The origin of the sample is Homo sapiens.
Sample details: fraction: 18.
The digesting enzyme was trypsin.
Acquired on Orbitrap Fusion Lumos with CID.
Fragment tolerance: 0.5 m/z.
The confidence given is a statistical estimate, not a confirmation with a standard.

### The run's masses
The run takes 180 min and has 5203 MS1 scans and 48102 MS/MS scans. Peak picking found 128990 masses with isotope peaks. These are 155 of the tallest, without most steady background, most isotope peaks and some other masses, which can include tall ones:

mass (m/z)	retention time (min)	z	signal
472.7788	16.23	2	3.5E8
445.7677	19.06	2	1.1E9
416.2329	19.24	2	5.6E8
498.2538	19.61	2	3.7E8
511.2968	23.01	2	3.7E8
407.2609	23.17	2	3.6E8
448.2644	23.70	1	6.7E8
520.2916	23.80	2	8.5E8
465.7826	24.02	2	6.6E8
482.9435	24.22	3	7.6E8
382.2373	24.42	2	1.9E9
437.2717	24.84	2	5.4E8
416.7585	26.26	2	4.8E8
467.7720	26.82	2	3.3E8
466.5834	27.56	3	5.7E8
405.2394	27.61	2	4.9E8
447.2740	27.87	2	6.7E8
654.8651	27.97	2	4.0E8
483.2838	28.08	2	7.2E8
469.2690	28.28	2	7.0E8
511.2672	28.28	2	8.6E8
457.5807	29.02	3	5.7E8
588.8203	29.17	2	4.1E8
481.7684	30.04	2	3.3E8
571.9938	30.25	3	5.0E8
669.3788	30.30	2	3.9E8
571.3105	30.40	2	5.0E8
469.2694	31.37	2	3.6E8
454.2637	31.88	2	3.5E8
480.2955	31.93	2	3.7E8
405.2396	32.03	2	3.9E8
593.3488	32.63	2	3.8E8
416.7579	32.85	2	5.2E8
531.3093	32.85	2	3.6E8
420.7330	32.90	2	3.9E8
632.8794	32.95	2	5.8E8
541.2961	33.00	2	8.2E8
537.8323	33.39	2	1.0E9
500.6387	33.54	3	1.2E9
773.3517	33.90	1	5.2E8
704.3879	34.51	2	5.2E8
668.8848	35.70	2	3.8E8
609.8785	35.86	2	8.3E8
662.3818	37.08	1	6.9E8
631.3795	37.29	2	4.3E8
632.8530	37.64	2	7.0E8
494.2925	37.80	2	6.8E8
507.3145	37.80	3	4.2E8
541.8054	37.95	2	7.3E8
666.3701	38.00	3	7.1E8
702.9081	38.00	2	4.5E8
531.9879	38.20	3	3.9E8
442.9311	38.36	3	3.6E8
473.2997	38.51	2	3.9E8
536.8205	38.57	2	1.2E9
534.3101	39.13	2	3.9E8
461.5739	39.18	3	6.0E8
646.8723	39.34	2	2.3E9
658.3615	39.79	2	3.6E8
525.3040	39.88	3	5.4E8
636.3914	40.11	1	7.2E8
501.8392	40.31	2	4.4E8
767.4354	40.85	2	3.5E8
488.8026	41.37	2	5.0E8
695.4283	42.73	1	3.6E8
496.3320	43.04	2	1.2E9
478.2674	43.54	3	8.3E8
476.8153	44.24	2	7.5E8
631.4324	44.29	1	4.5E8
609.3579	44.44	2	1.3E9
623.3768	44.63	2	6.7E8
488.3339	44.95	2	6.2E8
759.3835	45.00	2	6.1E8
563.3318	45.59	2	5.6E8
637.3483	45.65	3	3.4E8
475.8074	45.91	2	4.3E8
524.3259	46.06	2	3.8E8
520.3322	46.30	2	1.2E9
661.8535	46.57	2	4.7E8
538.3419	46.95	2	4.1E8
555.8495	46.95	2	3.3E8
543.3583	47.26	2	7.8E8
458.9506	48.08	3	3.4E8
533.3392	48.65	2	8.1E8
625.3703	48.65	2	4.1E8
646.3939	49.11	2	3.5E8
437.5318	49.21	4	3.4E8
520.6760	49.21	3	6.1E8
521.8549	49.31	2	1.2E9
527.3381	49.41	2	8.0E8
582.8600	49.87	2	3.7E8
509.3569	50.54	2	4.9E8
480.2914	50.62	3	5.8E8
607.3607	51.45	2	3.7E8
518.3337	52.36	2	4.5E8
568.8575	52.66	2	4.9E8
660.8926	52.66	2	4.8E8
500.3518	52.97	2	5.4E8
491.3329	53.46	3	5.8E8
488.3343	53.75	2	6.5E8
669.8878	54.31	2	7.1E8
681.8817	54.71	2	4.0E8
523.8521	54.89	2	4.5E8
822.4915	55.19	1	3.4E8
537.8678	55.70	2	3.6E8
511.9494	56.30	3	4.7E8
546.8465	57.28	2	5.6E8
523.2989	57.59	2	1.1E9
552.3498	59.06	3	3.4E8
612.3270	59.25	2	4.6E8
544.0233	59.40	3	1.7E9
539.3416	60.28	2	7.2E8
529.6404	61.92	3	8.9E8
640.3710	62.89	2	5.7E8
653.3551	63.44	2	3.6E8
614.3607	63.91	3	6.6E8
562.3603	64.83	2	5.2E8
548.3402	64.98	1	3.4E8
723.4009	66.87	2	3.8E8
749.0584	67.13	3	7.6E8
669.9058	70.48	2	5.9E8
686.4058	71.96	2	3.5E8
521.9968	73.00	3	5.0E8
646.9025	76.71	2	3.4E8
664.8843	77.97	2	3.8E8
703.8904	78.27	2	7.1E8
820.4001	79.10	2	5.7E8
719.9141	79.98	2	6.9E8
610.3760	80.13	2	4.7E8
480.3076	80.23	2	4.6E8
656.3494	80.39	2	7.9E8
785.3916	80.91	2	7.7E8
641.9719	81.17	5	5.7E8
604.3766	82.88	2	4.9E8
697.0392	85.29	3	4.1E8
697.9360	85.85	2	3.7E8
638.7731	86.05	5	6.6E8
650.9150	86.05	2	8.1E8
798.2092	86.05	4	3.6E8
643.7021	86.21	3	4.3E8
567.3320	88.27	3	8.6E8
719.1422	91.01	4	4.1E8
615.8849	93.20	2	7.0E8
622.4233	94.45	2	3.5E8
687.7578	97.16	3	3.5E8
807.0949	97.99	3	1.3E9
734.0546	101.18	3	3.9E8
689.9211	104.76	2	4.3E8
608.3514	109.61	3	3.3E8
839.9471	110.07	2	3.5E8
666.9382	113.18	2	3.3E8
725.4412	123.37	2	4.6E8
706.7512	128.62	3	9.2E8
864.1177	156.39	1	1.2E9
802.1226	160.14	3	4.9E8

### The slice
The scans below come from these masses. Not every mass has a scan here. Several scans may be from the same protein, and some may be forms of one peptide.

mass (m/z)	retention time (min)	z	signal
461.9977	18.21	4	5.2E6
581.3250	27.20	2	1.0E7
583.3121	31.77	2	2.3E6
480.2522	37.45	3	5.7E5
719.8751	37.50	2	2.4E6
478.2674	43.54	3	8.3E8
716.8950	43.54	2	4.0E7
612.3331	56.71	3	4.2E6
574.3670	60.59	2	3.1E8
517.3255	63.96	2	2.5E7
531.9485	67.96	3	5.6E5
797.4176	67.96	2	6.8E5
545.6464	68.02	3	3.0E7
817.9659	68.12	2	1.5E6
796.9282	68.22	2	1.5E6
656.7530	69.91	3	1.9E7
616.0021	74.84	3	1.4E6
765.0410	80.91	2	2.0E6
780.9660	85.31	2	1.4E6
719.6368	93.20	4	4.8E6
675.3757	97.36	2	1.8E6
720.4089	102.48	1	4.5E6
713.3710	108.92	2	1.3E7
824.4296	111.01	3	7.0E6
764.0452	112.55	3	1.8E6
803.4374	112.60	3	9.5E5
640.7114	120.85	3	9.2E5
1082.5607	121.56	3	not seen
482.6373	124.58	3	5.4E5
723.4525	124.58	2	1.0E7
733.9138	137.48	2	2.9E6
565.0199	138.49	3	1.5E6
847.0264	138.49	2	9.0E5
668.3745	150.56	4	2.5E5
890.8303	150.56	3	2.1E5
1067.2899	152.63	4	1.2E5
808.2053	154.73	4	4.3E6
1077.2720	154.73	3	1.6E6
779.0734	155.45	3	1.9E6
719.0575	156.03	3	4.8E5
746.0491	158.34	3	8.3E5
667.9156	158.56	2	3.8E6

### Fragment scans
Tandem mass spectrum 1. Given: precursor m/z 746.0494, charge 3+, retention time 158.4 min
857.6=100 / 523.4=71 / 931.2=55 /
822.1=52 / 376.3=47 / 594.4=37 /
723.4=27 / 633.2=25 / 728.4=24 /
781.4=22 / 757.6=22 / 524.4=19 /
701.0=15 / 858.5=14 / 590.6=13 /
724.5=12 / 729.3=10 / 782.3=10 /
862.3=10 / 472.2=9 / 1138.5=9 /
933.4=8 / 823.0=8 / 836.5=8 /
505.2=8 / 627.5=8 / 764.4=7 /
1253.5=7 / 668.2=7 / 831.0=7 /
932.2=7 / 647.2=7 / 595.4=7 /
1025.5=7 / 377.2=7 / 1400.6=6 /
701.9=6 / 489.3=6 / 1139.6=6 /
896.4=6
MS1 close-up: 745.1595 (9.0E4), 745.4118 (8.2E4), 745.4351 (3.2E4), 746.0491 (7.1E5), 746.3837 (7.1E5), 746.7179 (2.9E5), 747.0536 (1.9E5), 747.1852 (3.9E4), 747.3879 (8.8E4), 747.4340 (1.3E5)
Shortlist:
1. NQDNPVIDEIDFLEAFK(tmt): 0.99
Source protein: ATPase family gene 2 protein homolog B (AFG2B, Q9BVQ7)
Peaks accounted for: [(376.3, "y1"), (377.2, "y1 isotope"), (472.2, "b4"), (523.4, "y2"), (524.4, "y2 isotope"), (594.4, "y3"), (595.4, "y3 isotope"), (627.5, "b11++"), (668.2, "b6"), (701.0, "b12++"), (723.4, "y4"), (724.5, "y4 isotope"), (728.4, "y10++"), (757.6, "b13++"), (764.4, "b7-NH3"), (781.4, "b7"), (782.3, "b7 isotope"), (822.1, "b14++"), (836.5, "y5"), (857.6, "b15++"), (896.4, "b8"), (931.2, "b16++"), (1025.5, "b9"), (1138.5, "b10"), (1139.6, "b10 isotope"), (1253.5, "b11"), (1400.6, "b12")]

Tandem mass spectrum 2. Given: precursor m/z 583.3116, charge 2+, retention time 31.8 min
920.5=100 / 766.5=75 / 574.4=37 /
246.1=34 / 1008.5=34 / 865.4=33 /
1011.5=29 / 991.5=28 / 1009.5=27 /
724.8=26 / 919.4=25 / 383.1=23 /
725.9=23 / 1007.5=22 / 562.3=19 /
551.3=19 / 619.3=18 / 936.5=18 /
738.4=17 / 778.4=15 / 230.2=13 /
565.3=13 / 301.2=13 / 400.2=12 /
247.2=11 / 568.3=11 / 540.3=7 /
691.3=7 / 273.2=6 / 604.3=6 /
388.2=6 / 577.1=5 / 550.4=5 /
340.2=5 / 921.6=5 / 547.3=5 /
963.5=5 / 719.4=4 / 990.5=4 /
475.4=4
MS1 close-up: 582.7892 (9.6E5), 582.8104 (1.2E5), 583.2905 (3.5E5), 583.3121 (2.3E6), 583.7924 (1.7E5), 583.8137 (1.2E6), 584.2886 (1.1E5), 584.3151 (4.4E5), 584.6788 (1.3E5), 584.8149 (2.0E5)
Shortlist:
1. (tmt)-ASSSGFPGAR: 0.99
Source protein: Mitogen-activated protein kinase kinase kinase 1 (MAP3K1, Q13233)
Peaks accounted for: [(246.1, "y2"), (273.2, "a1"), (301.2, "b1"), (383.1, "y4-NH3"), (388.2, "b2"), (400.2, "y4"), (475.4, "b3"), (547.3, "y5"), (562.3, "b4"), (574.4, "precursor-H2O++"), (604.3, "y6"), (619.3, "b5"), (691.3, "y7"), (738.4, "a6"), (766.5, "b6"), (778.4, "y8"), (865.4, "y9"), (920.5, "b8"), (921.6, "b8 isotope"), (963.5, "a9"), (991.5, "b9")]

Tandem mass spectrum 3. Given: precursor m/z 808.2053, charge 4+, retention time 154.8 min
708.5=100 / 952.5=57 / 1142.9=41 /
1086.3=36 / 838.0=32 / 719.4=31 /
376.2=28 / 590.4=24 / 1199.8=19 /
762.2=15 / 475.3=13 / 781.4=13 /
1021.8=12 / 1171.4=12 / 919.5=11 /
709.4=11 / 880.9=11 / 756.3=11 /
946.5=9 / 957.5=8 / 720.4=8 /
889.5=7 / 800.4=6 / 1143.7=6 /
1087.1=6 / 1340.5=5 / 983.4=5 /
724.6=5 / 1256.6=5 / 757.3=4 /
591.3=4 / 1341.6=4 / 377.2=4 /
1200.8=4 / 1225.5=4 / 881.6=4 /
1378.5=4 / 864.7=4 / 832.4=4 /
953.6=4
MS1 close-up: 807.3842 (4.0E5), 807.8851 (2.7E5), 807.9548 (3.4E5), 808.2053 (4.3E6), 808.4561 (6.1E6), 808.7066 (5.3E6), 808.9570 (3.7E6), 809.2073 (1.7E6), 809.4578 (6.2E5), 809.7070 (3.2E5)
Shortlist:
1. (tmt)-SVIGLMDIK(tmt)PVDWEEIGGLEDVK(tmt): 0.99
Source protein: ATPase family gene 2 protein homolog B (AFG2B, Q9BVQ7)
Peaks accounted for: [(376.2, "y1"), (377.2, "y1 isotope"), (475.3, "y2"), (590.4, "y3"), (591.3, "y3 isotope"), (708.5, "b9++"), (719.4, "y4"), (720.4, "y4 isotope"), (832.4, "y5"), (889.5, "y6"), (946.5, "y7"), (1021.8, "b14++"), (1086.3, "b15++"), (1087.1, "y15++"), (1142.9, "b16++ or y16++"), (1171.4, "b17++"), (1199.8, "b18++"), (1378.5, "b21++")]

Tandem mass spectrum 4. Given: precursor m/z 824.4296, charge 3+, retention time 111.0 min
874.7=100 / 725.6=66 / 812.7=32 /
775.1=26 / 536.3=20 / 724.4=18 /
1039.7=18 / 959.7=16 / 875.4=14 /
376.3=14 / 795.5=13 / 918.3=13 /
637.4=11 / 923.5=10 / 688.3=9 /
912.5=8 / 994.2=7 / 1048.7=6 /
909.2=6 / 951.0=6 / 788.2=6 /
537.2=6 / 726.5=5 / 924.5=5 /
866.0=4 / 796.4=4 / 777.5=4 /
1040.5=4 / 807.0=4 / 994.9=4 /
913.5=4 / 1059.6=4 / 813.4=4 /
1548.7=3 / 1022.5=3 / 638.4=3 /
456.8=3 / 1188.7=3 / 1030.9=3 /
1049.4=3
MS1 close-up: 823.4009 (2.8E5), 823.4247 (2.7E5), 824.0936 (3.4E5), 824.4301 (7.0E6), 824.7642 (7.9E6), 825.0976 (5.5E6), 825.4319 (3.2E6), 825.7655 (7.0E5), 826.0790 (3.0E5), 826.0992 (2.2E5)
Shortlist:
1. (tmt)-QAQAGQVFENFVQASTC(cam)K(tmt): 0.99
Source protein: [F-actin]-monooxygenase MICAL2 (MICAL2, O94851)
Peaks accounted for: [(376.3, "y1"), (456.8, "b7++"), (536.3, "y2"), (537.2, "y2 isotope"), (637.4, "y3"), (638.4, "y3 isotope"), (724.4, "y4"), (725.6, "b11++"), (775.1, "b12++"), (777.5, "y5-H2O"), (795.5, "y5"), (813.4, "b6"), (874.7, "b14++"), (909.2, "b15-H2O++"), (912.5, "b7"), (918.3, "b15++"), (923.5, "y6"), (924.5, "y6 isotope"), (959.7, "b16-H2O++"), (1022.5, "y7"), (1039.7, "b17-H2O++"), (1059.6, "b8"), (1188.7, "b9"), (1548.7, "b12")]

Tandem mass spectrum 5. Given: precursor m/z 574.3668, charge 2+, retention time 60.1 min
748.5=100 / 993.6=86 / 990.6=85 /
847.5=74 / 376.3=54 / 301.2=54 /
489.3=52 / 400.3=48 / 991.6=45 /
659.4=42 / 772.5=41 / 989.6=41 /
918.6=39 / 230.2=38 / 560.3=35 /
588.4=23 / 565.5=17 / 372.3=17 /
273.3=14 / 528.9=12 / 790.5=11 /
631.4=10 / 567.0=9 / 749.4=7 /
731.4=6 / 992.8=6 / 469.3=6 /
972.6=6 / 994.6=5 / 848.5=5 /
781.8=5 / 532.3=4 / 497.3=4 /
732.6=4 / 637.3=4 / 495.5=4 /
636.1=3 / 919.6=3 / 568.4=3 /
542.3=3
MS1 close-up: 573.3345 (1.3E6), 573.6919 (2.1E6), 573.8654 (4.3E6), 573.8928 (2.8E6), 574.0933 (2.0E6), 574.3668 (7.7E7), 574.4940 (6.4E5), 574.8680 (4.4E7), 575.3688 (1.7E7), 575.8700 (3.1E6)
Shortlist: not identified

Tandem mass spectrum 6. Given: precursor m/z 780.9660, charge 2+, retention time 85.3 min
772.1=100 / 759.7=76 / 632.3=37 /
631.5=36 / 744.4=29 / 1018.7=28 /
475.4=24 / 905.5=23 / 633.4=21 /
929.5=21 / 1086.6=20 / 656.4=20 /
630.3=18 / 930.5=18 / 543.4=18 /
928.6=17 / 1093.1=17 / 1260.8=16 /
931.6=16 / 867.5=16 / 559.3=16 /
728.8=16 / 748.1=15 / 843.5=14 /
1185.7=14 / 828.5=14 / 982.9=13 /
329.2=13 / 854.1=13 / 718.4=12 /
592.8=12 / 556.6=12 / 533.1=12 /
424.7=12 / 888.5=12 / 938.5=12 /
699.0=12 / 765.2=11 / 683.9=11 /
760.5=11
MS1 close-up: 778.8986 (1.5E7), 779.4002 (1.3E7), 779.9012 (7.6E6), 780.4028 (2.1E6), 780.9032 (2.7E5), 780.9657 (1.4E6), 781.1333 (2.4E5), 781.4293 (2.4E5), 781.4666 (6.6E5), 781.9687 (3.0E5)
Shortlist:
1. (tmt)-VVDLC(cam)RNVK(tmt): 0.60
Peaks accounted for: [(329.2, "b1"), (475.4, "y2"), (543.4, "b3"), (656.4, "b4"), (772.1, "precursor-H2O++"), (905.5, "y5"), (1018.7, "y6"), (1086.6, "b7"), (1185.7, "b8")]

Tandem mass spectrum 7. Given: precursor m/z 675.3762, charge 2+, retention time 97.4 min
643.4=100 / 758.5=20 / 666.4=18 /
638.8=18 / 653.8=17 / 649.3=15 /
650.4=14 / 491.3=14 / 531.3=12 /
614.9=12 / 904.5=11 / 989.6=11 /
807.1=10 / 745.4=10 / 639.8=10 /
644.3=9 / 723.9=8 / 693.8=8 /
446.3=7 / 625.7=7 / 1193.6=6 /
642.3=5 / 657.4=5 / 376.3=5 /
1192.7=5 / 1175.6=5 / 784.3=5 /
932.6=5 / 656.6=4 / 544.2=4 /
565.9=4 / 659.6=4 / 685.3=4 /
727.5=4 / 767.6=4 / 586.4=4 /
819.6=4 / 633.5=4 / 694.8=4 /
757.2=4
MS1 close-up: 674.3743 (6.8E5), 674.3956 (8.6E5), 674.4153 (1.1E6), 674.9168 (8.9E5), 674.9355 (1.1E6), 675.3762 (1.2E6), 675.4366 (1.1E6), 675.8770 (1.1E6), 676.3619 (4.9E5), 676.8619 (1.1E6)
Shortlist:
1. (tmt)-MGIFPESLAR: 0.90
Source protein: Serine/threonine-protein kinase LATS1 (LATS1, O95835)
Peaks accounted for: [(446.3, "y4"), (531.3, "b3"), (666.4, "precursor-H2O++"), (819.6, "y7"), (904.5, "b6"), (932.6, "y8"), (989.6, "y9"), (1175.6, "b9")]

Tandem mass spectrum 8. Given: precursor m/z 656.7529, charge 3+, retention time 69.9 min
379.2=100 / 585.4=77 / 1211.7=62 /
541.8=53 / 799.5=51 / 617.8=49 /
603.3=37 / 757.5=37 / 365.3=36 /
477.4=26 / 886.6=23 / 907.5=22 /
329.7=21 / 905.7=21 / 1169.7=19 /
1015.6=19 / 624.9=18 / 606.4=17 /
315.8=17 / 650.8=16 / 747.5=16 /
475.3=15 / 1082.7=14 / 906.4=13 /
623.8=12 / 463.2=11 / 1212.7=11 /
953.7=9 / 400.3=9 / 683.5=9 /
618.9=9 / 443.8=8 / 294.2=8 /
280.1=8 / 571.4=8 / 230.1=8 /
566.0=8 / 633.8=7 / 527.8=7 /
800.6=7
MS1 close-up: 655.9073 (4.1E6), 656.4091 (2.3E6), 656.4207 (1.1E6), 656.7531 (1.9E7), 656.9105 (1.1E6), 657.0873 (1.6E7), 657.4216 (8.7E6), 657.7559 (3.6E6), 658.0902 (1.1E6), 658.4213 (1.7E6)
Shortlist:
1. (tmt)-K(tmt)AVPVESPVQK(tmt)V: 0.99
Source protein: Adenosine 3'-phospho 5'-phosphosulfate transporter 1 (SLC35B2, Q8TB61)
Peaks accounted for: [(294.2, "b1++"), (329.7, "b2++"), (379.2, "b3++"), (400.3, "y5++"), (443.8, "y6++"), (475.3, "y2"), (477.4, "b5++"), (541.8, "b6++"), (585.4, "b7++ or y3-H2O"), (603.3, "y3"), (606.4, "y9++"), (617.8, "b11+++"), (624.9, "b8-H2O++"), (633.8, "b8++"), (650.8, "precursor-H2O+++"), (683.5, "b9++"), (747.5, "b10++"), (757.5, "b3"), (799.5, "y5"), (800.6, "y5 isotope"), (886.6, "y6"), (953.7, "b5"), (1015.6, "y7"), (1082.7, "b6"), (1169.7, "b7"), (1211.7, "y9"), (1212.7, "y9 isotope")]

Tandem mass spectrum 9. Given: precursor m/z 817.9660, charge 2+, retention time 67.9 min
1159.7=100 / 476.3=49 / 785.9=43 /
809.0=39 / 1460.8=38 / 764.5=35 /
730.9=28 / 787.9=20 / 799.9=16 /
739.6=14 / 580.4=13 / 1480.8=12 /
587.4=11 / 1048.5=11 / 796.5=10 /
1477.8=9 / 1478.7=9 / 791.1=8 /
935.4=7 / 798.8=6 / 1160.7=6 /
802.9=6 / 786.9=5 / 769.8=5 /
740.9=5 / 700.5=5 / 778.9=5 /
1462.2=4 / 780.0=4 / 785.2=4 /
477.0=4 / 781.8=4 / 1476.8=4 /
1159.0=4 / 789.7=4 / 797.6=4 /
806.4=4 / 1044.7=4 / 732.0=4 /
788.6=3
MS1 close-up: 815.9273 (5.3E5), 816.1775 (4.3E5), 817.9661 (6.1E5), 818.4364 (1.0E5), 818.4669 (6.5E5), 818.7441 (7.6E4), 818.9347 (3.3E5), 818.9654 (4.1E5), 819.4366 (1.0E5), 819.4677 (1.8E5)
Shortlist:
1. (tmt)-K(tmt)LGSSLDWDR: 0.99
Source protein: Valine--tRNA ligase (VARS1, P26640)
Peaks accounted for: [(476.3, "y3"), (580.4, "b7++"), (587.4, "b1"), (700.5, "b2"), (730.9, "b9++"), (739.6, "b3-H2O"), (809.0, "precursor-H2O++"), (935.4, "y8"), (1044.7, "b6"), (1048.5, "y9"), (1159.7, "b7"), (1160.7, "b7 isotope"), (1460.8, "b9")]

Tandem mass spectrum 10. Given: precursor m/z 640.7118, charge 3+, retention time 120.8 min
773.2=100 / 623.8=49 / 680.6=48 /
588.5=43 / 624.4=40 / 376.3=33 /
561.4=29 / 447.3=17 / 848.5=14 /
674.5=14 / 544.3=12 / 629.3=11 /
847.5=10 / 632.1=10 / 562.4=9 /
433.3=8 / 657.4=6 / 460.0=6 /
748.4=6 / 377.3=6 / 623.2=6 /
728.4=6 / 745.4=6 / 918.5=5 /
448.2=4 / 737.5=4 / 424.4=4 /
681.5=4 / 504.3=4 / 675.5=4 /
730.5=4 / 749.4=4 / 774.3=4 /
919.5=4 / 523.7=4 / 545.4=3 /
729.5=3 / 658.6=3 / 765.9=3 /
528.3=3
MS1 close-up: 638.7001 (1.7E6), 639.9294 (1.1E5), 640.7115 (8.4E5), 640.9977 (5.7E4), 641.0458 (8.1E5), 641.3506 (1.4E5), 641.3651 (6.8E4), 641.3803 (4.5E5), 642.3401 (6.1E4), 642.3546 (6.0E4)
Shortlist:
1. (tmt)-EYLIVAQEALNAK(tmt): 0.99
Source protein: Protein WWC3 (WWC3, Q9ULE0)
Peaks accounted for: [(376.3, "y1"), (377.3, "y1 isotope"), (447.3, "y2"), (448.2, "y2 isotope"), (504.3, "b2-H2O"), (544.3, "y3-NH3"), (545.4, "y3-NH3 isotope"), (561.4, "y3"), (562.4, "y3 isotope"), (588.5, "b8++"), (623.8, "b9++"), (657.4, "y4-NH3"), (658.6, "y4-NH3 isotope"), (674.5, "y4"), (675.5, "y4 isotope"), (680.6, "b10++"), (730.5, "b4-H2O"), (737.5, "b11++"), (745.4, "y5"), (748.4, "b4"), (749.4, "b4 isotope"), (773.2, "b12++"), (847.5, "b5"), (918.5, "b6"), (919.5, "b6 isotope")]

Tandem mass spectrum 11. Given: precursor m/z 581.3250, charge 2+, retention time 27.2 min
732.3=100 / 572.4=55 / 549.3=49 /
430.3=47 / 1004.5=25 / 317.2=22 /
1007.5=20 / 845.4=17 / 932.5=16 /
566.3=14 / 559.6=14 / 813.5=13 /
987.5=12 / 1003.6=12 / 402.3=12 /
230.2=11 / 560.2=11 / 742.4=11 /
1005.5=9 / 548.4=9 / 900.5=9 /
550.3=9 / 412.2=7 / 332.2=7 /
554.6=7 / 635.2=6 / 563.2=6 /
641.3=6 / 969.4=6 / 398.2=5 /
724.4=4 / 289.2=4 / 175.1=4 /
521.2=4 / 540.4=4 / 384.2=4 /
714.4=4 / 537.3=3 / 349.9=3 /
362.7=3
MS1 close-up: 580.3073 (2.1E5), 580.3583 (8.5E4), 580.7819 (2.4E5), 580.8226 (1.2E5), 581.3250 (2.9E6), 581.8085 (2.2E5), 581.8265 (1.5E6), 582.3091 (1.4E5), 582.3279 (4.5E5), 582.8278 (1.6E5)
Shortlist:
1. (tmt)-SLPGGTASSR: 0.99
Source protein: Sp110 nuclear body protein (SP110, Q9HB58)
Peaks accounted for: [(175.1, "y1"), (289.2, "a1"), (317.2, "b1"), (332.2, "y3-NH3"), (402.3, "a2"), (412.2, "b2-H2O"), (430.3, "b2"), (521.2, "y5"), (560.2, "y6-H2O"), (566.3, "b4-H2O"), (572.4, "precursor-H2O++"), (635.2, "y7"), (641.3, "b5"), (724.4, "b6-H2O"), (732.3, "y8"), (742.4, "b6"), (813.5, "b7"), (845.4, "y9"), (900.5, "b8"), (969.4, "b9-H2O"), (987.5, "b9")]

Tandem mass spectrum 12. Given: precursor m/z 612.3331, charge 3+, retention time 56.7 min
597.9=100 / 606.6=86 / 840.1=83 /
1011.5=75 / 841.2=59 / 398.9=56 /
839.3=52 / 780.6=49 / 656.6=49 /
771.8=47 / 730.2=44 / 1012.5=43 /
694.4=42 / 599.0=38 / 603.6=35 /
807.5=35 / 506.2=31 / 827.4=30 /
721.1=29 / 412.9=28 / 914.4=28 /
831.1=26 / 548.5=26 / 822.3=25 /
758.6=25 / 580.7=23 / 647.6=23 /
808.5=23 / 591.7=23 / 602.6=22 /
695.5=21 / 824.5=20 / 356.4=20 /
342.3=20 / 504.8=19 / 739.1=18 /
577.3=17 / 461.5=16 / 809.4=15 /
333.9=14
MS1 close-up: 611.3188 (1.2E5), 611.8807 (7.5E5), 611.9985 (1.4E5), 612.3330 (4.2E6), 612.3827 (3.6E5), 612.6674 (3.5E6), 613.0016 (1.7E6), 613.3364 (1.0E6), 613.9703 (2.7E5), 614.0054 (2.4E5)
Shortlist:
1. (tmt)-ERPVLPSSESFTTR: 0.99
Source protein: Nuclear receptor coactivator 2 (NCOA2, Q15596)
Peaks accounted for: [(356.4, "b4++"), (412.9, "b5++"), (461.5, "b6++"), (504.8, "b7++"), (506.2, "y9++"), (548.5, "b8++"), (606.6, "precursor-H2O+++"), (647.6, "b10-H2O++"), (656.6, "b10++"), (721.1, "b11-H2O++"), (730.2, "b11++"), (739.1, "y13++"), (780.6, "b12++"), (824.5, "b5"), (827.4, "y7"), (831.1, "b13++"), (914.4, "y8"), (1011.5, "y9"), (1012.5, "y9 isotope")]

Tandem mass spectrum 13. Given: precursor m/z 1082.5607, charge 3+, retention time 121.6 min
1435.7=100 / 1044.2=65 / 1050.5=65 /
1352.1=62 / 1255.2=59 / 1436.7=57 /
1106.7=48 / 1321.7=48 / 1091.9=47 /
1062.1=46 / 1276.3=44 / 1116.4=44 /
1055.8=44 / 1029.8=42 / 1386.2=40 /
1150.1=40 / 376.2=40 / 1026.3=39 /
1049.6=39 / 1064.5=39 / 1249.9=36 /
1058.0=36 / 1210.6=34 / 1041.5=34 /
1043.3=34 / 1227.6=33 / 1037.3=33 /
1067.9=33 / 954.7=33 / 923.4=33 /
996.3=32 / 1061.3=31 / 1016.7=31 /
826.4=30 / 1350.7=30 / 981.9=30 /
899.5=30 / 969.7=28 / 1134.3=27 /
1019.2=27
Shortlist:
1. (tmt)-GQQIGLGAFSSC(cam)YQAQDVGTGTLMAVK(tmt): 0.90
Source protein: Mitogen-activated protein kinase kinase kinase 1 (MAP3K1, Q13233)
Peaks accounted for: [(376.2, "y1"), (826.4, "b6"), (899.5, "b15++"), (954.7, "b8 or b16-H2O++"), (1029.8, "y17++"), (1049.6, "y8"), (1106.7, "y9"), (1210.6, "y21++"), (1276.3, "b23-H2O++"), (1350.7, "b24++"), (1352.1, "y24++"), (1386.2, "b25++"), (1435.7, "b12 or b26++")]

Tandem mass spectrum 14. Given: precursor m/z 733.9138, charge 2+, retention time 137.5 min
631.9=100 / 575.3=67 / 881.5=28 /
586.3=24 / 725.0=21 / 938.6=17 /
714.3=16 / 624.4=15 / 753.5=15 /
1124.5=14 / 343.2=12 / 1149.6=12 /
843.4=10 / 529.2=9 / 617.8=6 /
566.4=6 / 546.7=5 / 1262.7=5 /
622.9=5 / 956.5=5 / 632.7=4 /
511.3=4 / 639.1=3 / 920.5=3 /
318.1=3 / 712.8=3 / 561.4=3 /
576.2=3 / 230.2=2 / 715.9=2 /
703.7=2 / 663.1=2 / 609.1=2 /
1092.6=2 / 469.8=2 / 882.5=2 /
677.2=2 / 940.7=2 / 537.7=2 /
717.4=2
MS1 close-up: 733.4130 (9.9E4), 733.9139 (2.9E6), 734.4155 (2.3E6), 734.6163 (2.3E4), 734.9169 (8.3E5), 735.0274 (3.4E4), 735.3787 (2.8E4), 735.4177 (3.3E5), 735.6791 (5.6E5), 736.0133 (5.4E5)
Shortlist:
1. (tmt)-LPALEQGPGGLW: 0.99
Source protein: Valine--tRNA ligase (VARS1, P26640)
Peaks accounted for: [(318.1, "y2"), (343.2, "b1"), (511.3, "b3"), (529.2, "y5"), (586.3, "y6"), (624.4, "b4"), (714.3, "y7"), (725.0, "precursor-H2O++"), (753.5, "b5"), (843.4, "y8"), (881.5, "b6"), (882.5, "b6 isotope"), (920.5, "b7-H2O"), (938.6, "b7"), (956.5, "y9"), (1092.6, "b9"), (1124.5, "y11"), (1149.6, "b10"), (1262.7, "b11")]

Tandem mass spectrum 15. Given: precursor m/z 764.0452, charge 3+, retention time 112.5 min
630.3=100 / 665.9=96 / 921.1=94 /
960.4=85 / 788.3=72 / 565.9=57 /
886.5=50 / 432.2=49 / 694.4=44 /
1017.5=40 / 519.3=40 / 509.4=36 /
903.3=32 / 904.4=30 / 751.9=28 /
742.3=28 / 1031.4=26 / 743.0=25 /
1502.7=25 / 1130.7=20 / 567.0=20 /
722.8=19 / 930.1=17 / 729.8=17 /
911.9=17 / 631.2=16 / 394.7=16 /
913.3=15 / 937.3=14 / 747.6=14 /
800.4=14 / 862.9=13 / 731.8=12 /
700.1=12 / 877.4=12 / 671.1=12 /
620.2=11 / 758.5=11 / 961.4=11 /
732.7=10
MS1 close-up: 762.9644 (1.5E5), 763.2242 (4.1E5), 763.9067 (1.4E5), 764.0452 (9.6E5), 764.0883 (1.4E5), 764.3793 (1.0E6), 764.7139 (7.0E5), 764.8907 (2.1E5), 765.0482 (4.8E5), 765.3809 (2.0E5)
Shortlist:
1. (tmt)-FDSPDLLLEAGDPATSPC(cam)R: 0.99
Source protein: F-box/WD repeat-containing protein 5 (FBXW5, Q969U6)
Peaks accounted for: [(394.7, "y7++"), (432.2, "y3"), (509.4, "b7++"), (519.3, "y4"), (565.9, "b8++"), (620.2, "y5"), (630.3, "b9++"), (665.9, "b10++"), (694.4, "b11++"), (743.0, "b12-H2O++"), (751.9, "b12++"), (788.3, "y7"), (800.4, "b13++"), (877.4, "b15-H2O++"), (886.5, "b15++"), (903.3, "y8"), (921.1, "b16-H2O++"), (930.1, "b16++"), (960.4, "y9"), (961.4, "y9 isotope"), (1017.5, "b7"), (1031.4, "y10"), (1130.7, "b8"), (1502.7, "b12")]

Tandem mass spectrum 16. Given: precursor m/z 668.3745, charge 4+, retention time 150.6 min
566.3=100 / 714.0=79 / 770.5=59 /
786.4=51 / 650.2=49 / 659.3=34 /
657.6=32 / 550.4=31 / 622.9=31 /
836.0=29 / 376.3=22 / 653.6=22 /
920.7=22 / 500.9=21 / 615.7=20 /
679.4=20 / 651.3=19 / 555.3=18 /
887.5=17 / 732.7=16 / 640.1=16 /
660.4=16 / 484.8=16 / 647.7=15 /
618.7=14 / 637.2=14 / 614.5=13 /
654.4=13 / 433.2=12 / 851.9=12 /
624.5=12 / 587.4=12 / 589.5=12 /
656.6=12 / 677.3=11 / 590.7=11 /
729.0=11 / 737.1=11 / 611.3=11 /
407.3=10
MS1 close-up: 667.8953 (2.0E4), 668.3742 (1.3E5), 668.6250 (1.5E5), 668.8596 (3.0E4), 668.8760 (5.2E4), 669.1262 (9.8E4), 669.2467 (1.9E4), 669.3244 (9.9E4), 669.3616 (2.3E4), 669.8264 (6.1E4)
Shortlist:
1. (tmt)-VTGLTEGLVDVILYHQPDDK(tmt): 0.99
Source protein: Isoform 2 of Heterogeneous nuclear ribonucleoprotein R (HNRNPR, O43390-2)
Peaks accounted for: [(376.3, "y1"), (484.8, "y6++"), (566.3, "y7++"), (622.9, "y8++"), (657.6, "b11++ or y15+++"), (679.4, "y9++"), (714.0, "b12++"), (729.0, "y10++ or y17+++"), (770.5, "b13++"), (786.4, "y11++"), (836.0, "y12++"), (851.9, "b14++"), (887.5, "b7"), (920.7, "b15++")]

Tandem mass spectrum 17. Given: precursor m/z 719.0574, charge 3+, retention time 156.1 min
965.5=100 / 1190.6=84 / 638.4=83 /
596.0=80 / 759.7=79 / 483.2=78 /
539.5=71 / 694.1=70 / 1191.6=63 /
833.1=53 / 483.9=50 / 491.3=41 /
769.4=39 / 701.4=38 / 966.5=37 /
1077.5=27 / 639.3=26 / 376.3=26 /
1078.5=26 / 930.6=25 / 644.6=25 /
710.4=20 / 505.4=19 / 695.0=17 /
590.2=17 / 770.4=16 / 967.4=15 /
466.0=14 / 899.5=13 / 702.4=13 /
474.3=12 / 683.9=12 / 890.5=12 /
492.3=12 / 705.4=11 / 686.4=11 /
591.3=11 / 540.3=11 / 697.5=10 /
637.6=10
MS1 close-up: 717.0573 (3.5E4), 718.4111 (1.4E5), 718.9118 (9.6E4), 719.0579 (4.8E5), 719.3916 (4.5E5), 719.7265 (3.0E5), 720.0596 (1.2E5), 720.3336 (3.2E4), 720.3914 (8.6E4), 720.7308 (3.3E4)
Shortlist:
1. (tmt)-M(ox)LPVDEFLPVMFDK(tmt): 0.99
Source protein: Procollagen galactosyltransferase 1 (COLGALT1, Q8NBJ5)
Peaks accounted for: [(376.3, "y1"), (466.0, "b6++"), (474.3, "y2-NH3 or y6-H2O++"), (483.2, "y6++"), (491.3, "y2"), (492.3, "y2 isotope"), (539.5, "b7++"), (596.0, "b8++"), (638.4, "y3"), (639.3, "y3 isotope"), (644.6, "b9++"), (686.4, "b4"), (694.1, "b10++"), (759.7, "b11++"), (769.4, "y4"), (770.4, "y4 isotope"), (833.1, "b12++"), (930.6, "b6"), (965.5, "y6"), (966.5, "y6 isotope"), (1077.5, "b7"), (1190.6, "b8"), (1191.6, "b8 isotope")]

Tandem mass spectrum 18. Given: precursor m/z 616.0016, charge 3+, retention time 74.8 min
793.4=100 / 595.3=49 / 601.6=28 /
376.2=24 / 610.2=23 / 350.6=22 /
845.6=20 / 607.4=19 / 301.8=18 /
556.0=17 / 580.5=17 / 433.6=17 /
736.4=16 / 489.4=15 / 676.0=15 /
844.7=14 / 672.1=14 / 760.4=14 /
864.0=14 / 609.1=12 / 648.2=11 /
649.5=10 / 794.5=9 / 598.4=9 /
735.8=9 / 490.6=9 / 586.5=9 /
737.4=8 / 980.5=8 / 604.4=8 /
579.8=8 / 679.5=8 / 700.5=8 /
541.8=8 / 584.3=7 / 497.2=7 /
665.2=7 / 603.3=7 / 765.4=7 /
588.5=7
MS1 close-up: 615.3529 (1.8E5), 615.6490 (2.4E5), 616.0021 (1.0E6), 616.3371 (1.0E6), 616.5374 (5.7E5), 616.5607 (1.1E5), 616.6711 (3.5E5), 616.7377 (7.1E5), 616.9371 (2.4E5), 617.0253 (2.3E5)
Shortlist:
1. (tmt)-RTDYTPFSC(cam)LK(tmt): 0.99
Source protein: DNA primase large subunit (PRIM2, P49643)
Peaks accounted for: [(301.8, "b3++"), (376.2, "y1"), (489.4, "y2"), (556.0, "b7++"), (584.3, "b3-H2O"), (610.2, "precursor-H2O+++"), (679.5, "b9++"), (735.8, "b10++"), (736.4, "y4"), (737.4, "y4 isotope"), (765.4, "b4"), (980.5, "y6")]

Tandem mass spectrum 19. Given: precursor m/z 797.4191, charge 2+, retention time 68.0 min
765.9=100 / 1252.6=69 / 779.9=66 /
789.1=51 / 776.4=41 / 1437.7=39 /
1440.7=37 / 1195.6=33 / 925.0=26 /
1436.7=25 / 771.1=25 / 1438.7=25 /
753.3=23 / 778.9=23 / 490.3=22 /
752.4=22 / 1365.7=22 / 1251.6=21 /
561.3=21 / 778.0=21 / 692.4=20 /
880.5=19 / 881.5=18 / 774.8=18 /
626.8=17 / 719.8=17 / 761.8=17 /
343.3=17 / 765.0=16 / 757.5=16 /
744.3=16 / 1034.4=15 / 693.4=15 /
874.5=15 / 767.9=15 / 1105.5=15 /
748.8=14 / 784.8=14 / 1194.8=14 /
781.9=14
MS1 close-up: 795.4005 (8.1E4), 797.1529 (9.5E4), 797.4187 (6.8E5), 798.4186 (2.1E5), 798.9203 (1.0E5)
Shortlist:
1. (tmt)-LGPGC(cam)GMMAGGK(tmt): 0.99
Source protein: Elongator complex protein 4 (ELP4, Q96EB1)
Peaks accounted for: [(343.3, "b1"), (490.3, "y3"), (561.3, "y4"), (692.4, "y5"), (753.3, "b6-H2O"), (874.5, "a7"), (880.5, "y7"), (1251.6, "y11")]

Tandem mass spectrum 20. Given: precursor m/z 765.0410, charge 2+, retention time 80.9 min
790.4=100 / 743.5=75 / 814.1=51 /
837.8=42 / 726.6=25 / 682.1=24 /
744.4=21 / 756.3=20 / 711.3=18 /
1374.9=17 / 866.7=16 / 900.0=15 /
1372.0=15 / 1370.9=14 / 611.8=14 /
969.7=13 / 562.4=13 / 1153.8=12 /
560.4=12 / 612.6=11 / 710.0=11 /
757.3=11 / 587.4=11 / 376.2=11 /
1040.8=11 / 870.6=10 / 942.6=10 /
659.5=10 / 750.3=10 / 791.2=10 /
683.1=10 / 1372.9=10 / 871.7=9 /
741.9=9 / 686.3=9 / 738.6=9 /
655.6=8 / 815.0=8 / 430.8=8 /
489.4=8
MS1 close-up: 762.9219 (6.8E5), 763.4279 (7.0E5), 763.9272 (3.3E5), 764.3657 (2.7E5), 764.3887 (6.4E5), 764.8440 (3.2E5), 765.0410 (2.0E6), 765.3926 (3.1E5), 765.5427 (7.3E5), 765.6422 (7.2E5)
Shortlist:
1. (tmt)-K(tmt)AVLVALK(tmt): 0.99
Source protein: Valine--tRNA ligase (VARS1, P26640)
Peaks accounted for: [(376.2, "y1"), (489.4, "y2"), (560.4, "y3"), (587.4, "b1"), (659.5, "y4"), (756.3, "precursor-H2O++"), (870.6, "b4"), (942.6, "y7"), (969.7, "b5"), (1040.8, "b6"), (1153.8, "b7")]

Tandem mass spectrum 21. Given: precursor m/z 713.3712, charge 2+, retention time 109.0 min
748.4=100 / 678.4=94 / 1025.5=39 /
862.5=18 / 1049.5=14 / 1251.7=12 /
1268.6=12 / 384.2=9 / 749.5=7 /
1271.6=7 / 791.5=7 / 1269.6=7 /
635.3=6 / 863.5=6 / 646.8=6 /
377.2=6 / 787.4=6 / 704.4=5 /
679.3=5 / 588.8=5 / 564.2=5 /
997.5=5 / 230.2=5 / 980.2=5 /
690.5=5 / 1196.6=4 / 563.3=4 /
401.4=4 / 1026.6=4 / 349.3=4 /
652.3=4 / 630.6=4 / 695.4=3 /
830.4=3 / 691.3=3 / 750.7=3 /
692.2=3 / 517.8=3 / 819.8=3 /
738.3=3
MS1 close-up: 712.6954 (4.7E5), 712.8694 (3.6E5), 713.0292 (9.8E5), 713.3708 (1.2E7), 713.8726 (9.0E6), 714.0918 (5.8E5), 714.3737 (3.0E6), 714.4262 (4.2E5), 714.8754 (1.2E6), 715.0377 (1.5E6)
Shortlist:
1. (tmt)-FWDLAYPER: 0.99
Source protein: Phosphoinositide 3-kinase regulatory subunit 4 (PIK3R4, Q99570)
Peaks accounted for: [(349.3, "a1"), (377.2, "b1"), (384.2, "y3-NH3"), (563.3, "b2"), (564.2, "y4"), (635.3, "y5"), (678.4, "b3"), (679.3, "b3 isotope"), (704.4, "precursor-H2O++"), (748.4, "y6"), (749.5, "y6 isotope"), (791.5, "b4"), (862.5, "b5"), (997.5, "a6"), (1025.5, "b6"), (1026.6, "b6 isotope"), (1049.5, "y8"), (1251.7, "b8")]

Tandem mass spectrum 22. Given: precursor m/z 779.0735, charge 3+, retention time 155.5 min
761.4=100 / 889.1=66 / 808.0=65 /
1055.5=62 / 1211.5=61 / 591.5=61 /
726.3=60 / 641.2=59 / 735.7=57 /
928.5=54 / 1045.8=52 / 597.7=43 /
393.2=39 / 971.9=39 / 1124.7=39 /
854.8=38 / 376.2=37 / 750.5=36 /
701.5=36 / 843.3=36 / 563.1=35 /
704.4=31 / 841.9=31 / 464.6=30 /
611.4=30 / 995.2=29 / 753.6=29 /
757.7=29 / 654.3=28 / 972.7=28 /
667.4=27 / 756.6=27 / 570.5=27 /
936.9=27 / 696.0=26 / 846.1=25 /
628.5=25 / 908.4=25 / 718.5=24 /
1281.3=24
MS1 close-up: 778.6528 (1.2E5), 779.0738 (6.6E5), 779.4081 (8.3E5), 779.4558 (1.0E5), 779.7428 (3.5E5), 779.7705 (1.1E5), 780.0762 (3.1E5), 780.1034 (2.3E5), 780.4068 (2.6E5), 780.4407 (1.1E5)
Shortlist:
1. (tmt)-QIVWN(deam)GPVGVFEWEAFAR: 0.90
Source protein: Phosphoglycerate kinase 1 (PGK1, P00558)
Peaks accounted for: [(393.2, "y3"), (570.5, "b3"), (591.5, "b9++"), (641.2, "b10++"), (704.4, "y12++"), (756.6, "b4"), (908.4, "y7"), (928.5, "b6"), (936.9, "b14++"), (971.9, "b15++"), (1045.8, "b16++"), (1055.5, "y8"), (1124.7, "b8"), (1211.5, "y10")]

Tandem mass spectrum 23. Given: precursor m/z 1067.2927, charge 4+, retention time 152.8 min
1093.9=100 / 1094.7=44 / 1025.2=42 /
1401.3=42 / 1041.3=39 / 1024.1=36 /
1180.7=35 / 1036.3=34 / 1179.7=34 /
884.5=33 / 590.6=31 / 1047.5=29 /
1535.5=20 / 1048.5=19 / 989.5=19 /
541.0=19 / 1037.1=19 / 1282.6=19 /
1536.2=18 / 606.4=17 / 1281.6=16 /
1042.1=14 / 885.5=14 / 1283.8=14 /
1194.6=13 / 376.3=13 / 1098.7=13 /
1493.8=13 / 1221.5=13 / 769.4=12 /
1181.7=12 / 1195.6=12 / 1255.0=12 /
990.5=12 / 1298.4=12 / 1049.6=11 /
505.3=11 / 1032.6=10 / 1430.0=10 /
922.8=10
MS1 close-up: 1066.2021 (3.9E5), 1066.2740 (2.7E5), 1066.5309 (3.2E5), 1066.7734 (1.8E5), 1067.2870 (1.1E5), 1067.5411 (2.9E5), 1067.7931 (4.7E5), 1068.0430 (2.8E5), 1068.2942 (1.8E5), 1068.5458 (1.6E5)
Shortlist:
1. (tmt)-ELILTVLSVPPHEADNLDPSDDSLGQSFYDYTEK(tmt): 0.90
Source protein: Sorting nexin-27 (SNX27, Q96L92)
Peaks accounted for: [(376.3, "y1"), (505.3, "y2"), (606.4, "y3"), (769.4, "y4"), (884.5, "y5"), (885.5, "y5 isotope"), (922.8, "b15++"), (1024.1, "y25+++"), (1036.3, "b17++"), (1041.3, "y16++"), (1047.5, "y6"), (1048.5, "y6 isotope"), (1093.9, "b18++"), (1098.7, "b8"), (1179.7, "b9-H2O"), (1194.6, "y7"), (1195.6, "y7 isotope"), (1281.6, "y8"), (1535.5, "y25++")]

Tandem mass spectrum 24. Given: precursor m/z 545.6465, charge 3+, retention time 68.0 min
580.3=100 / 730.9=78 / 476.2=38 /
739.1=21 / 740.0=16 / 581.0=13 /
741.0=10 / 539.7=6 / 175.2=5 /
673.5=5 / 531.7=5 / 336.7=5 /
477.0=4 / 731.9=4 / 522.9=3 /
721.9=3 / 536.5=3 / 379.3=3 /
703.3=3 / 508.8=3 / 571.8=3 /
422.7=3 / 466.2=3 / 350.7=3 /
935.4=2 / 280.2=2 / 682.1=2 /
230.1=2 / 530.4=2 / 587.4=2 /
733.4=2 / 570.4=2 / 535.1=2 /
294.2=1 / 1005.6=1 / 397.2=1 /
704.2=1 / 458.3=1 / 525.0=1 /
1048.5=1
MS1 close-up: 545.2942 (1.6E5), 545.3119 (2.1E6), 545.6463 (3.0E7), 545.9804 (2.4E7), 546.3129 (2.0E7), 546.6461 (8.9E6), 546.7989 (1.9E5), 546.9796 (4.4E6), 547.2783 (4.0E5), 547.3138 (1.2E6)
Same neutral mass as scan 9, at another charge and at about the same time. The peaks in common include that scan's b1, b7++, b9++, y3, y8 and y9.
Shortlist:
1. (tmt)-K(tmt)LGSSLDWDR: 0.99
Source protein: Valine--tRNA ligase (VARS1, P26640)
Peaks accounted for: [(175.2, "y1"), (350.7, "b2++"), (379.3, "b3++"), (466.2, "b5++"), (476.2, "y3"), (477.0, "y3 isotope"), (522.9, "b6++"), (539.7, "precursor-H2O+++"), (580.3, "b7++"), (587.4, "b1"), (673.5, "b8++"), (721.9, "b9-H2O++"), (730.9, "b9++"), (935.4, "y8"), (1048.5, "y9")]

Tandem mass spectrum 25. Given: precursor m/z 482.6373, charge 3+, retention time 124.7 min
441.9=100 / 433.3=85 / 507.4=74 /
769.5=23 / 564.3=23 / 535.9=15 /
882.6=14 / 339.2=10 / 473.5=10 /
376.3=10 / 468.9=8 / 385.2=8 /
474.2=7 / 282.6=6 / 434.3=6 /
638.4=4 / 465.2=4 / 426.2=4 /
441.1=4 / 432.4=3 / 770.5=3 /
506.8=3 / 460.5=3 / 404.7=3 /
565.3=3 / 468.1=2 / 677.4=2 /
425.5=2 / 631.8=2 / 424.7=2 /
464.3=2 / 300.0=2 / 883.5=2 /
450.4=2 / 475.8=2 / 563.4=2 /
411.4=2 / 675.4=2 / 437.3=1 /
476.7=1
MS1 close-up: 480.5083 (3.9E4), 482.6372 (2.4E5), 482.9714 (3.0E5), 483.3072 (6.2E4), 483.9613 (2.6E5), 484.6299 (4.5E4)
Shortlist:
1. (tmt)-VIPVMLMGK(tmt): 0.99
Source protein: Adenosine 3'-phospho 5'-phosphosulfate transporter 1 (SLC35B2, Q8TB61)
Peaks accounted for: [(282.6, "y3++"), (339.2, "y4++"), (376.3, "y1"), (385.2, "b5++"), (404.7, "y5++"), (433.3, "y2"), (434.3, "y2 isotope"), (441.9, "b6++"), (507.4, "b7++"), (535.9, "b8++"), (564.3, "y3"), (565.3, "y3 isotope"), (638.4, "b4"), (677.4, "y4"), (769.5, "b5"), (770.5, "b5 isotope"), (882.6, "b6"), (883.5, "b6 isotope")]

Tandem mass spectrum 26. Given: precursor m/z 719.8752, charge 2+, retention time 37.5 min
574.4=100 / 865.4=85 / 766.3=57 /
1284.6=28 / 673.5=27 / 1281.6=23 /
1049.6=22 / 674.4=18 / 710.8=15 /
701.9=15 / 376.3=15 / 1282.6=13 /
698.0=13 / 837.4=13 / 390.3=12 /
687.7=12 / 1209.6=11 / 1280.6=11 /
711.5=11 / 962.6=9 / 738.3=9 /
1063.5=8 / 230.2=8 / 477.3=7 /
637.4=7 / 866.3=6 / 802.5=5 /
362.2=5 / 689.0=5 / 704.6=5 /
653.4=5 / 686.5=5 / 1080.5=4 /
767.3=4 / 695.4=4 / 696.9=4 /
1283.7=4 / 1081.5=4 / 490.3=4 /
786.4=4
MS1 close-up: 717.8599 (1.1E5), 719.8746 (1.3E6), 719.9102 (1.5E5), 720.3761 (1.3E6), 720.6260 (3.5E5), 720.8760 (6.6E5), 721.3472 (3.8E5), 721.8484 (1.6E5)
Shortlist:
1. (tmt)-C(cam)SC(cam)EVPTK(tmt): 0.99
Source protein: Mitochondrial ribonuclease P catalytic subunit (PRORP, O15091)
Peaks accounted for: [(362.2, "a1"), (376.3, "y1"), (390.3, "b1"), (574.4, "y3"), (637.4, "b3"), (673.5, "y4"), (710.8, "precursor-H2O++"), (766.3, "b4"), (767.3, "b4 isotope"), (802.5, "y5"), (837.4, "a5"), (865.4, "b5"), (866.3, "b5 isotope"), (962.6, "y6"), (1049.6, "y7"), (1063.5, "b7")]

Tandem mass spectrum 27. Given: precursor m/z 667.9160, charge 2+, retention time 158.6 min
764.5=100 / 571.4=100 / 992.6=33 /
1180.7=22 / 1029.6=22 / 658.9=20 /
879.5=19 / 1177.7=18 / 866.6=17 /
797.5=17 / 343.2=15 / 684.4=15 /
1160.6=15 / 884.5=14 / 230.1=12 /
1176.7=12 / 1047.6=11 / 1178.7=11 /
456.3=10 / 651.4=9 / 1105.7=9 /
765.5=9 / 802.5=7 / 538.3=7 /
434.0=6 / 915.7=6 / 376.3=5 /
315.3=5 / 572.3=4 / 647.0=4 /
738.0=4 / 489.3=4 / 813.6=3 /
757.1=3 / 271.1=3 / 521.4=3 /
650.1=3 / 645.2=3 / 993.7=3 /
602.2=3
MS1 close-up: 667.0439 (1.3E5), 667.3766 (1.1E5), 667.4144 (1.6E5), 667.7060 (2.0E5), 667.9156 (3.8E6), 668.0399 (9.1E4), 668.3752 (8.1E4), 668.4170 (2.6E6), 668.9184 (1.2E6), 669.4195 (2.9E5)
Shortlist:
1. (tmt)-LLDILSYLR: 0.99
Source protein: Mitochondrial ribonuclease P catalytic subunit (PRORP, O15091)
Peaks accounted for: [(271.1, "y2-NH3"), (315.3, "a1"), (343.2, "b1"), (456.3, "b2"), (521.4, "y4-NH3"), (538.3, "y4"), (571.4, "b3"), (572.3, "b3 isotope"), (651.4, "y5"), (658.9, "precursor-H2O++"), (684.4, "b4"), (764.5, "y6"), (765.5, "y6 isotope"), (797.5, "b5"), (866.6, "b6-H2O"), (879.5, "y7"), (884.5, "b6"), (992.6, "y8"), (993.7, "y8 isotope"), (1029.6, "b7-H2O"), (1047.6, "b7"), (1160.6, "b8")]

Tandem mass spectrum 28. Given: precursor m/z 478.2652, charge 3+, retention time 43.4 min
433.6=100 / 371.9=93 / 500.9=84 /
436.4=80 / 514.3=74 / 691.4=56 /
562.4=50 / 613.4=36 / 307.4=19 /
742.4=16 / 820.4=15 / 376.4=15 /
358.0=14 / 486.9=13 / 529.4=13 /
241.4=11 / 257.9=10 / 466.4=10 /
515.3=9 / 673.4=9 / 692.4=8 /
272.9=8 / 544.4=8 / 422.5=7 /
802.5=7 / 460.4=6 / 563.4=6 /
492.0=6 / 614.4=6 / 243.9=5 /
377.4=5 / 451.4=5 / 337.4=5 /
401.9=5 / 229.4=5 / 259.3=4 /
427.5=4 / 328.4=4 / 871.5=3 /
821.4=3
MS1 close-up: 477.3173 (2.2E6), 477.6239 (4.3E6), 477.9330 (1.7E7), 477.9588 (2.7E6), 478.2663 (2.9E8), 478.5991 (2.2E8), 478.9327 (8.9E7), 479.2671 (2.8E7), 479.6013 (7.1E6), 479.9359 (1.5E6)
Shortlist:
1. (tmt)-FHVEEEGK(tmt): 0.99
Source protein: Phosphoglycerate kinase 1 (PGK1, P00558) (or a close relative)
Peaks accounted for: [(257.9, "b2++"), (307.4, "b3++"), (337.4, "y4-H2O++"), (371.9, "b4++"), (376.4, "y1"), (377.4, "y1 isotope"), (401.9, "y5-H2O++"), (436.4, "b5++"), (451.4, "y6-H2O++"), (460.4, "y6++"), (492.0, "b6-H2O++"), (500.9, "b6++"), (514.3, "b2"), (515.3, "b2 isotope"), (544.4, "y3-H2O"), (562.4, "y3"), (563.4, "y3 isotope"), (613.4, "b3"), (614.4, "b3 isotope"), (673.4, "y4-H2O"), (691.4, "y4"), (692.4, "y4 isotope"), (742.4, "b4"), (802.5, "y5-H2O"), (820.4, "y5"), (821.4, "y5 isotope"), (871.5, "b5")]

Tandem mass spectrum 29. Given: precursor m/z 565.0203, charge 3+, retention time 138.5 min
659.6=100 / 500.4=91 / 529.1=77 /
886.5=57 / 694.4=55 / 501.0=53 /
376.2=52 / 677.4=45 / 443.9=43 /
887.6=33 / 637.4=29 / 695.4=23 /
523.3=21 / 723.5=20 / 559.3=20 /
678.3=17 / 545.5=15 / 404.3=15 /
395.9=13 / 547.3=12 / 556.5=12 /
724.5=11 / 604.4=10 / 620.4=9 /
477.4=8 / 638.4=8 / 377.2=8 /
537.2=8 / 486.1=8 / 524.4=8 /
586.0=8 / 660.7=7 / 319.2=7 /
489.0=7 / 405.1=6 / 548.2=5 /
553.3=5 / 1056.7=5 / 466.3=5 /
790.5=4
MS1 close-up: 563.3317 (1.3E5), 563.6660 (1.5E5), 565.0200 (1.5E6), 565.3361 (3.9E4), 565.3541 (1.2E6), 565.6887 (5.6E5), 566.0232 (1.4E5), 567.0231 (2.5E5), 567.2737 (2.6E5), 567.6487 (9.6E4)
Shortlist:
1. (tmt)-ILPGLYIGNFK(tmt): 0.99
Source protein: Dual specificity protein phosphatase 22 (DUSP22, Q9NRW4)
Peaks accounted for: [(319.2, "y3++"), (376.2, "y1"), (377.2, "y1 isotope"), (404.3, "y5++"), (443.9, "b6++"), (500.4, "b7++"), (523.3, "y2"), (524.4, "y2 isotope"), (529.1, "b8++"), (553.3, "b3"), (559.3, "precursor-H2O+++"), (586.0, "b9++"), (620.4, "y3-NH3"), (637.4, "y3"), (638.4, "y3 isotope"), (659.6, "b10++"), (677.4, "y4-NH3"), (678.3, "y4-NH3 isotope"), (694.4, "y4"), (695.4, "y4 isotope"), (723.5, "b5"), (724.5, "b5 isotope"), (790.5, "y5-NH3"), (886.5, "b6"), (887.6, "b6 isotope"), (1056.7, "b8")]

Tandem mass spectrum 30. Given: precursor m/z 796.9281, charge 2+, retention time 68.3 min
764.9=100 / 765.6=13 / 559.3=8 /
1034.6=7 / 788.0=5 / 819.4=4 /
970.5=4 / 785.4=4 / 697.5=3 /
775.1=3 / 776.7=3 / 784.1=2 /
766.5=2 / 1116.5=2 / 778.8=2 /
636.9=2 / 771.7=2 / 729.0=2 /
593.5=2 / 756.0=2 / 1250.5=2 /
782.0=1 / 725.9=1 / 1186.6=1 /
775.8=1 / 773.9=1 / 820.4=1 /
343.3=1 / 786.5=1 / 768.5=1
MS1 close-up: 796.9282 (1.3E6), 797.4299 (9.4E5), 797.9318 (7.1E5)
Shortlist:
1. (tmt)-ITDGTM(ox)LQAIER: 0.90
Source protein: Coatomer subunit gamma-2 (COPG2, Q9UBF2)
Peaks accounted for: [(559.3, "b3"), (788.0, "precursor-H2O++"), (1034.6, "y9")]

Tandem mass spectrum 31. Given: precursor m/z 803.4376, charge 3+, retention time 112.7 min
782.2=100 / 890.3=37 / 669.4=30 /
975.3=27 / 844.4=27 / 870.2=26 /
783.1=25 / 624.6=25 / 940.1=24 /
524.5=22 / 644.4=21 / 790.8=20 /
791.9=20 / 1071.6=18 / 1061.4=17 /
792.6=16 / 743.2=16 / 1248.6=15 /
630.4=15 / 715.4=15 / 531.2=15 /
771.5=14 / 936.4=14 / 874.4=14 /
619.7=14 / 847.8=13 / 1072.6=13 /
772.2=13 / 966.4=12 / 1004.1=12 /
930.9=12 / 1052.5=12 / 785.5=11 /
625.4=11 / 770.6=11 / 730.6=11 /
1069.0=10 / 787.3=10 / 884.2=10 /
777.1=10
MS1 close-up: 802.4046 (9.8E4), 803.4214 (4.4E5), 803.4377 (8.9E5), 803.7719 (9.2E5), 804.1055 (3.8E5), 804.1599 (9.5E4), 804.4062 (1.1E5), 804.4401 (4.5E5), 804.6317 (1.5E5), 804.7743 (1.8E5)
Shortlist:
1. NGTK(tmt)PPLDADVNLEAIAGDLR: 0.99
Source protein: Nuclear valosin-containing protein-like (NVL, O15381)
Peaks accounted for: [(531.2, "y5"), (619.7, "b10++"), (630.4, "b4"), (644.4, "y6"), (669.4, "b11++"), (715.4, "y7"), (844.4, "y8"), (847.8, "b14++"), (890.3, "y17++"), (975.3, "b17++"), (1061.4, "b19++"), (1071.6, "y10"), (1072.6, "y10 isotope")]

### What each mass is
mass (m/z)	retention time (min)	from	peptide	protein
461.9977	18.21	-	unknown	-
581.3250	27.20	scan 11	(tmt)-SLPGGTASSR	SP110
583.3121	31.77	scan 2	(tmt)-ASSSGFPGAR	MAP3K1
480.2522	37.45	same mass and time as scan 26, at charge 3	(tmt)-C(cam)SC(cam)EVPTK(tmt)	PRORP
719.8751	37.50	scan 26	(tmt)-C(cam)SC(cam)EVPTK(tmt)	PRORP
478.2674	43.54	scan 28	(tmt)-FHVEEEGK(tmt)	PGK1 (or a close relative)
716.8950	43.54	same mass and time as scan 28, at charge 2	(tmt)-FHVEEEGK(tmt)	PGK1 (or a close relative)
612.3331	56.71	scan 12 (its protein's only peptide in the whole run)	(tmt)-ERPVLPSSESFTTR	NCOA2 (rests on one peptide)
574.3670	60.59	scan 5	unknown	-
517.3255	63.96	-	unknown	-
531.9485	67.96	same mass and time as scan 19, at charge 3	(tmt)-LGPGC(cam)GMMAGGK(tmt)	ELP4
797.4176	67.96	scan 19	(tmt)-LGPGC(cam)GMMAGGK(tmt)	ELP4
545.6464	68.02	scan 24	(tmt)-K(tmt)LGSSLDWDR	VARS1
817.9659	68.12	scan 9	(tmt)-K(tmt)LGSSLDWDR	VARS1
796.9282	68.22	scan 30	(tmt)-ITDGTM(ox)LQAIER	COPG2
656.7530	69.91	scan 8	(tmt)-K(tmt)AVPVESPVQK(tmt)V	SLC35B2
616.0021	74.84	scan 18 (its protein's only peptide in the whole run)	(tmt)-RTDYTPFSC(cam)LK(tmt)	PRIM2 (rests on one peptide)
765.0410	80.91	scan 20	(tmt)-K(tmt)AVLVALK(tmt)	VARS1
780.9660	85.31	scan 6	(tmt)-VVDLC(cam)RNVK(tmt) (uncertain)	-
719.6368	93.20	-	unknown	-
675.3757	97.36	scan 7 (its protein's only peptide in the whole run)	(tmt)-MGIFPESLAR	LATS1 (rests on one peptide)
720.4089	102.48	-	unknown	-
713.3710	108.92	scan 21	(tmt)-FWDLAYPER	PIK3R4
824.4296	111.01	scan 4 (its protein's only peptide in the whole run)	(tmt)-QAQAGQVFENFVQASTC(cam)K(tmt)	MICAL2 (rests on one peptide)
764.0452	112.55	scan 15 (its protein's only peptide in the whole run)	(tmt)-FDSPDLLLEAGDPATSPC(cam)R	FBXW5 (rests on one peptide)
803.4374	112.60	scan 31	NGTK(tmt)PPLDADVNLEAIAGDLR	NVL
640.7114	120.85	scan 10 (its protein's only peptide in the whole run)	(tmt)-EYLIVAQEALNAK(tmt)	WWC3 (rests on one peptide)
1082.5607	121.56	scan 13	(tmt)-GQQIGLGAFSSC(cam)YQAQDVGTGTLMAVK(tmt)	MAP3K1
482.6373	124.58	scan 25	(tmt)-VIPVMLMGK(tmt)	SLC35B2
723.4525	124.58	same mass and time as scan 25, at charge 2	(tmt)-VIPVMLMGK(tmt)	SLC35B2
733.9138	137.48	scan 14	(tmt)-LPALEQGPGGLW	VARS1
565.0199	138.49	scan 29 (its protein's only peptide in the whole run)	(tmt)-ILPGLYIGNFK(tmt)	DUSP22 (rests on one peptide)
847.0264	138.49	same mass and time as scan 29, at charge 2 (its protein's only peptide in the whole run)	(tmt)-ILPGLYIGNFK(tmt)	DUSP22 (rests on one peptide)
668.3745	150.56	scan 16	(tmt)-VTGLTEGLVDVILYHQPDDK(tmt)	HNRNPR
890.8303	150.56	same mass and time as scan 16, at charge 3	(tmt)-VTGLTEGLVDVILYHQPDDK(tmt)	HNRNPR
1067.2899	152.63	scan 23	(tmt)-ELILTVLSVPPHEADNLDPSDDSLGQSFYDYTEK(tmt)	SNX27
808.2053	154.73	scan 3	(tmt)-SVIGLMDIK(tmt)PVDWEEIGGLEDVK(tmt)	AFG2B
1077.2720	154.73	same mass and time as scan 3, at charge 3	(tmt)-SVIGLMDIK(tmt)PVDWEEIGGLEDVK(tmt)	AFG2B
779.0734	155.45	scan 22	(tmt)-QIVWN(deam)GPVGVFEWEAFAR	PGK1
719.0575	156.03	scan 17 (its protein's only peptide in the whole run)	(tmt)-M(ox)LPVDEFLPVMFDK(tmt)	COLGALT1 (rests on one peptide)
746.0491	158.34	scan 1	NQDNPVIDEIDFLEAFK(tmt)	AFG2B
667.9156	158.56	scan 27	(tmt)-LLDILSYLR	PRORP

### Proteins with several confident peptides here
- Scans 1 and 3: 2 peptides of ATPase family gene 2 protein homolog B (AFG2B, Q9BVQ7). These scans cover residues 426-442 and 451-473 of its 753 residues.
- Scans 2 and 13: 2 peptides of Mitogen-activated protein kinase kinase kinase 1 (MAP3K1, Q13233). These scans cover residues 9-18 and 1246-1272 of its 1512 residues.
- Scans 8 and 25: 2 peptides of Adenosine 3'-phospho 5'-phosphosulfate transporter 1 (SLC35B2, Q8TB61). These scans cover residues 220-228 and 421-432 of its 432 residues.
- Scans 9, 14, 20 and 24: 3 peptides of Valine--tRNA ligase (VARS1, P26640). These scans cover residues 57-68, 433-442 and 638-645 of its 1264 residues.
- Scans 22 and 28: 2 peptides of Phosphoglycerate kinase 1 (PGK1, P00558). These scans cover residues 124-131 and 333-350 of its 417 residues. 1 of the peptides could also come from a close relative.
- Scans 26 and 27: 2 peptides of Mitochondrial ribonuclease P catalytic subunit (PRORP, O15091). These scans cover residues 301-309 and 568-575 of its 583 residues.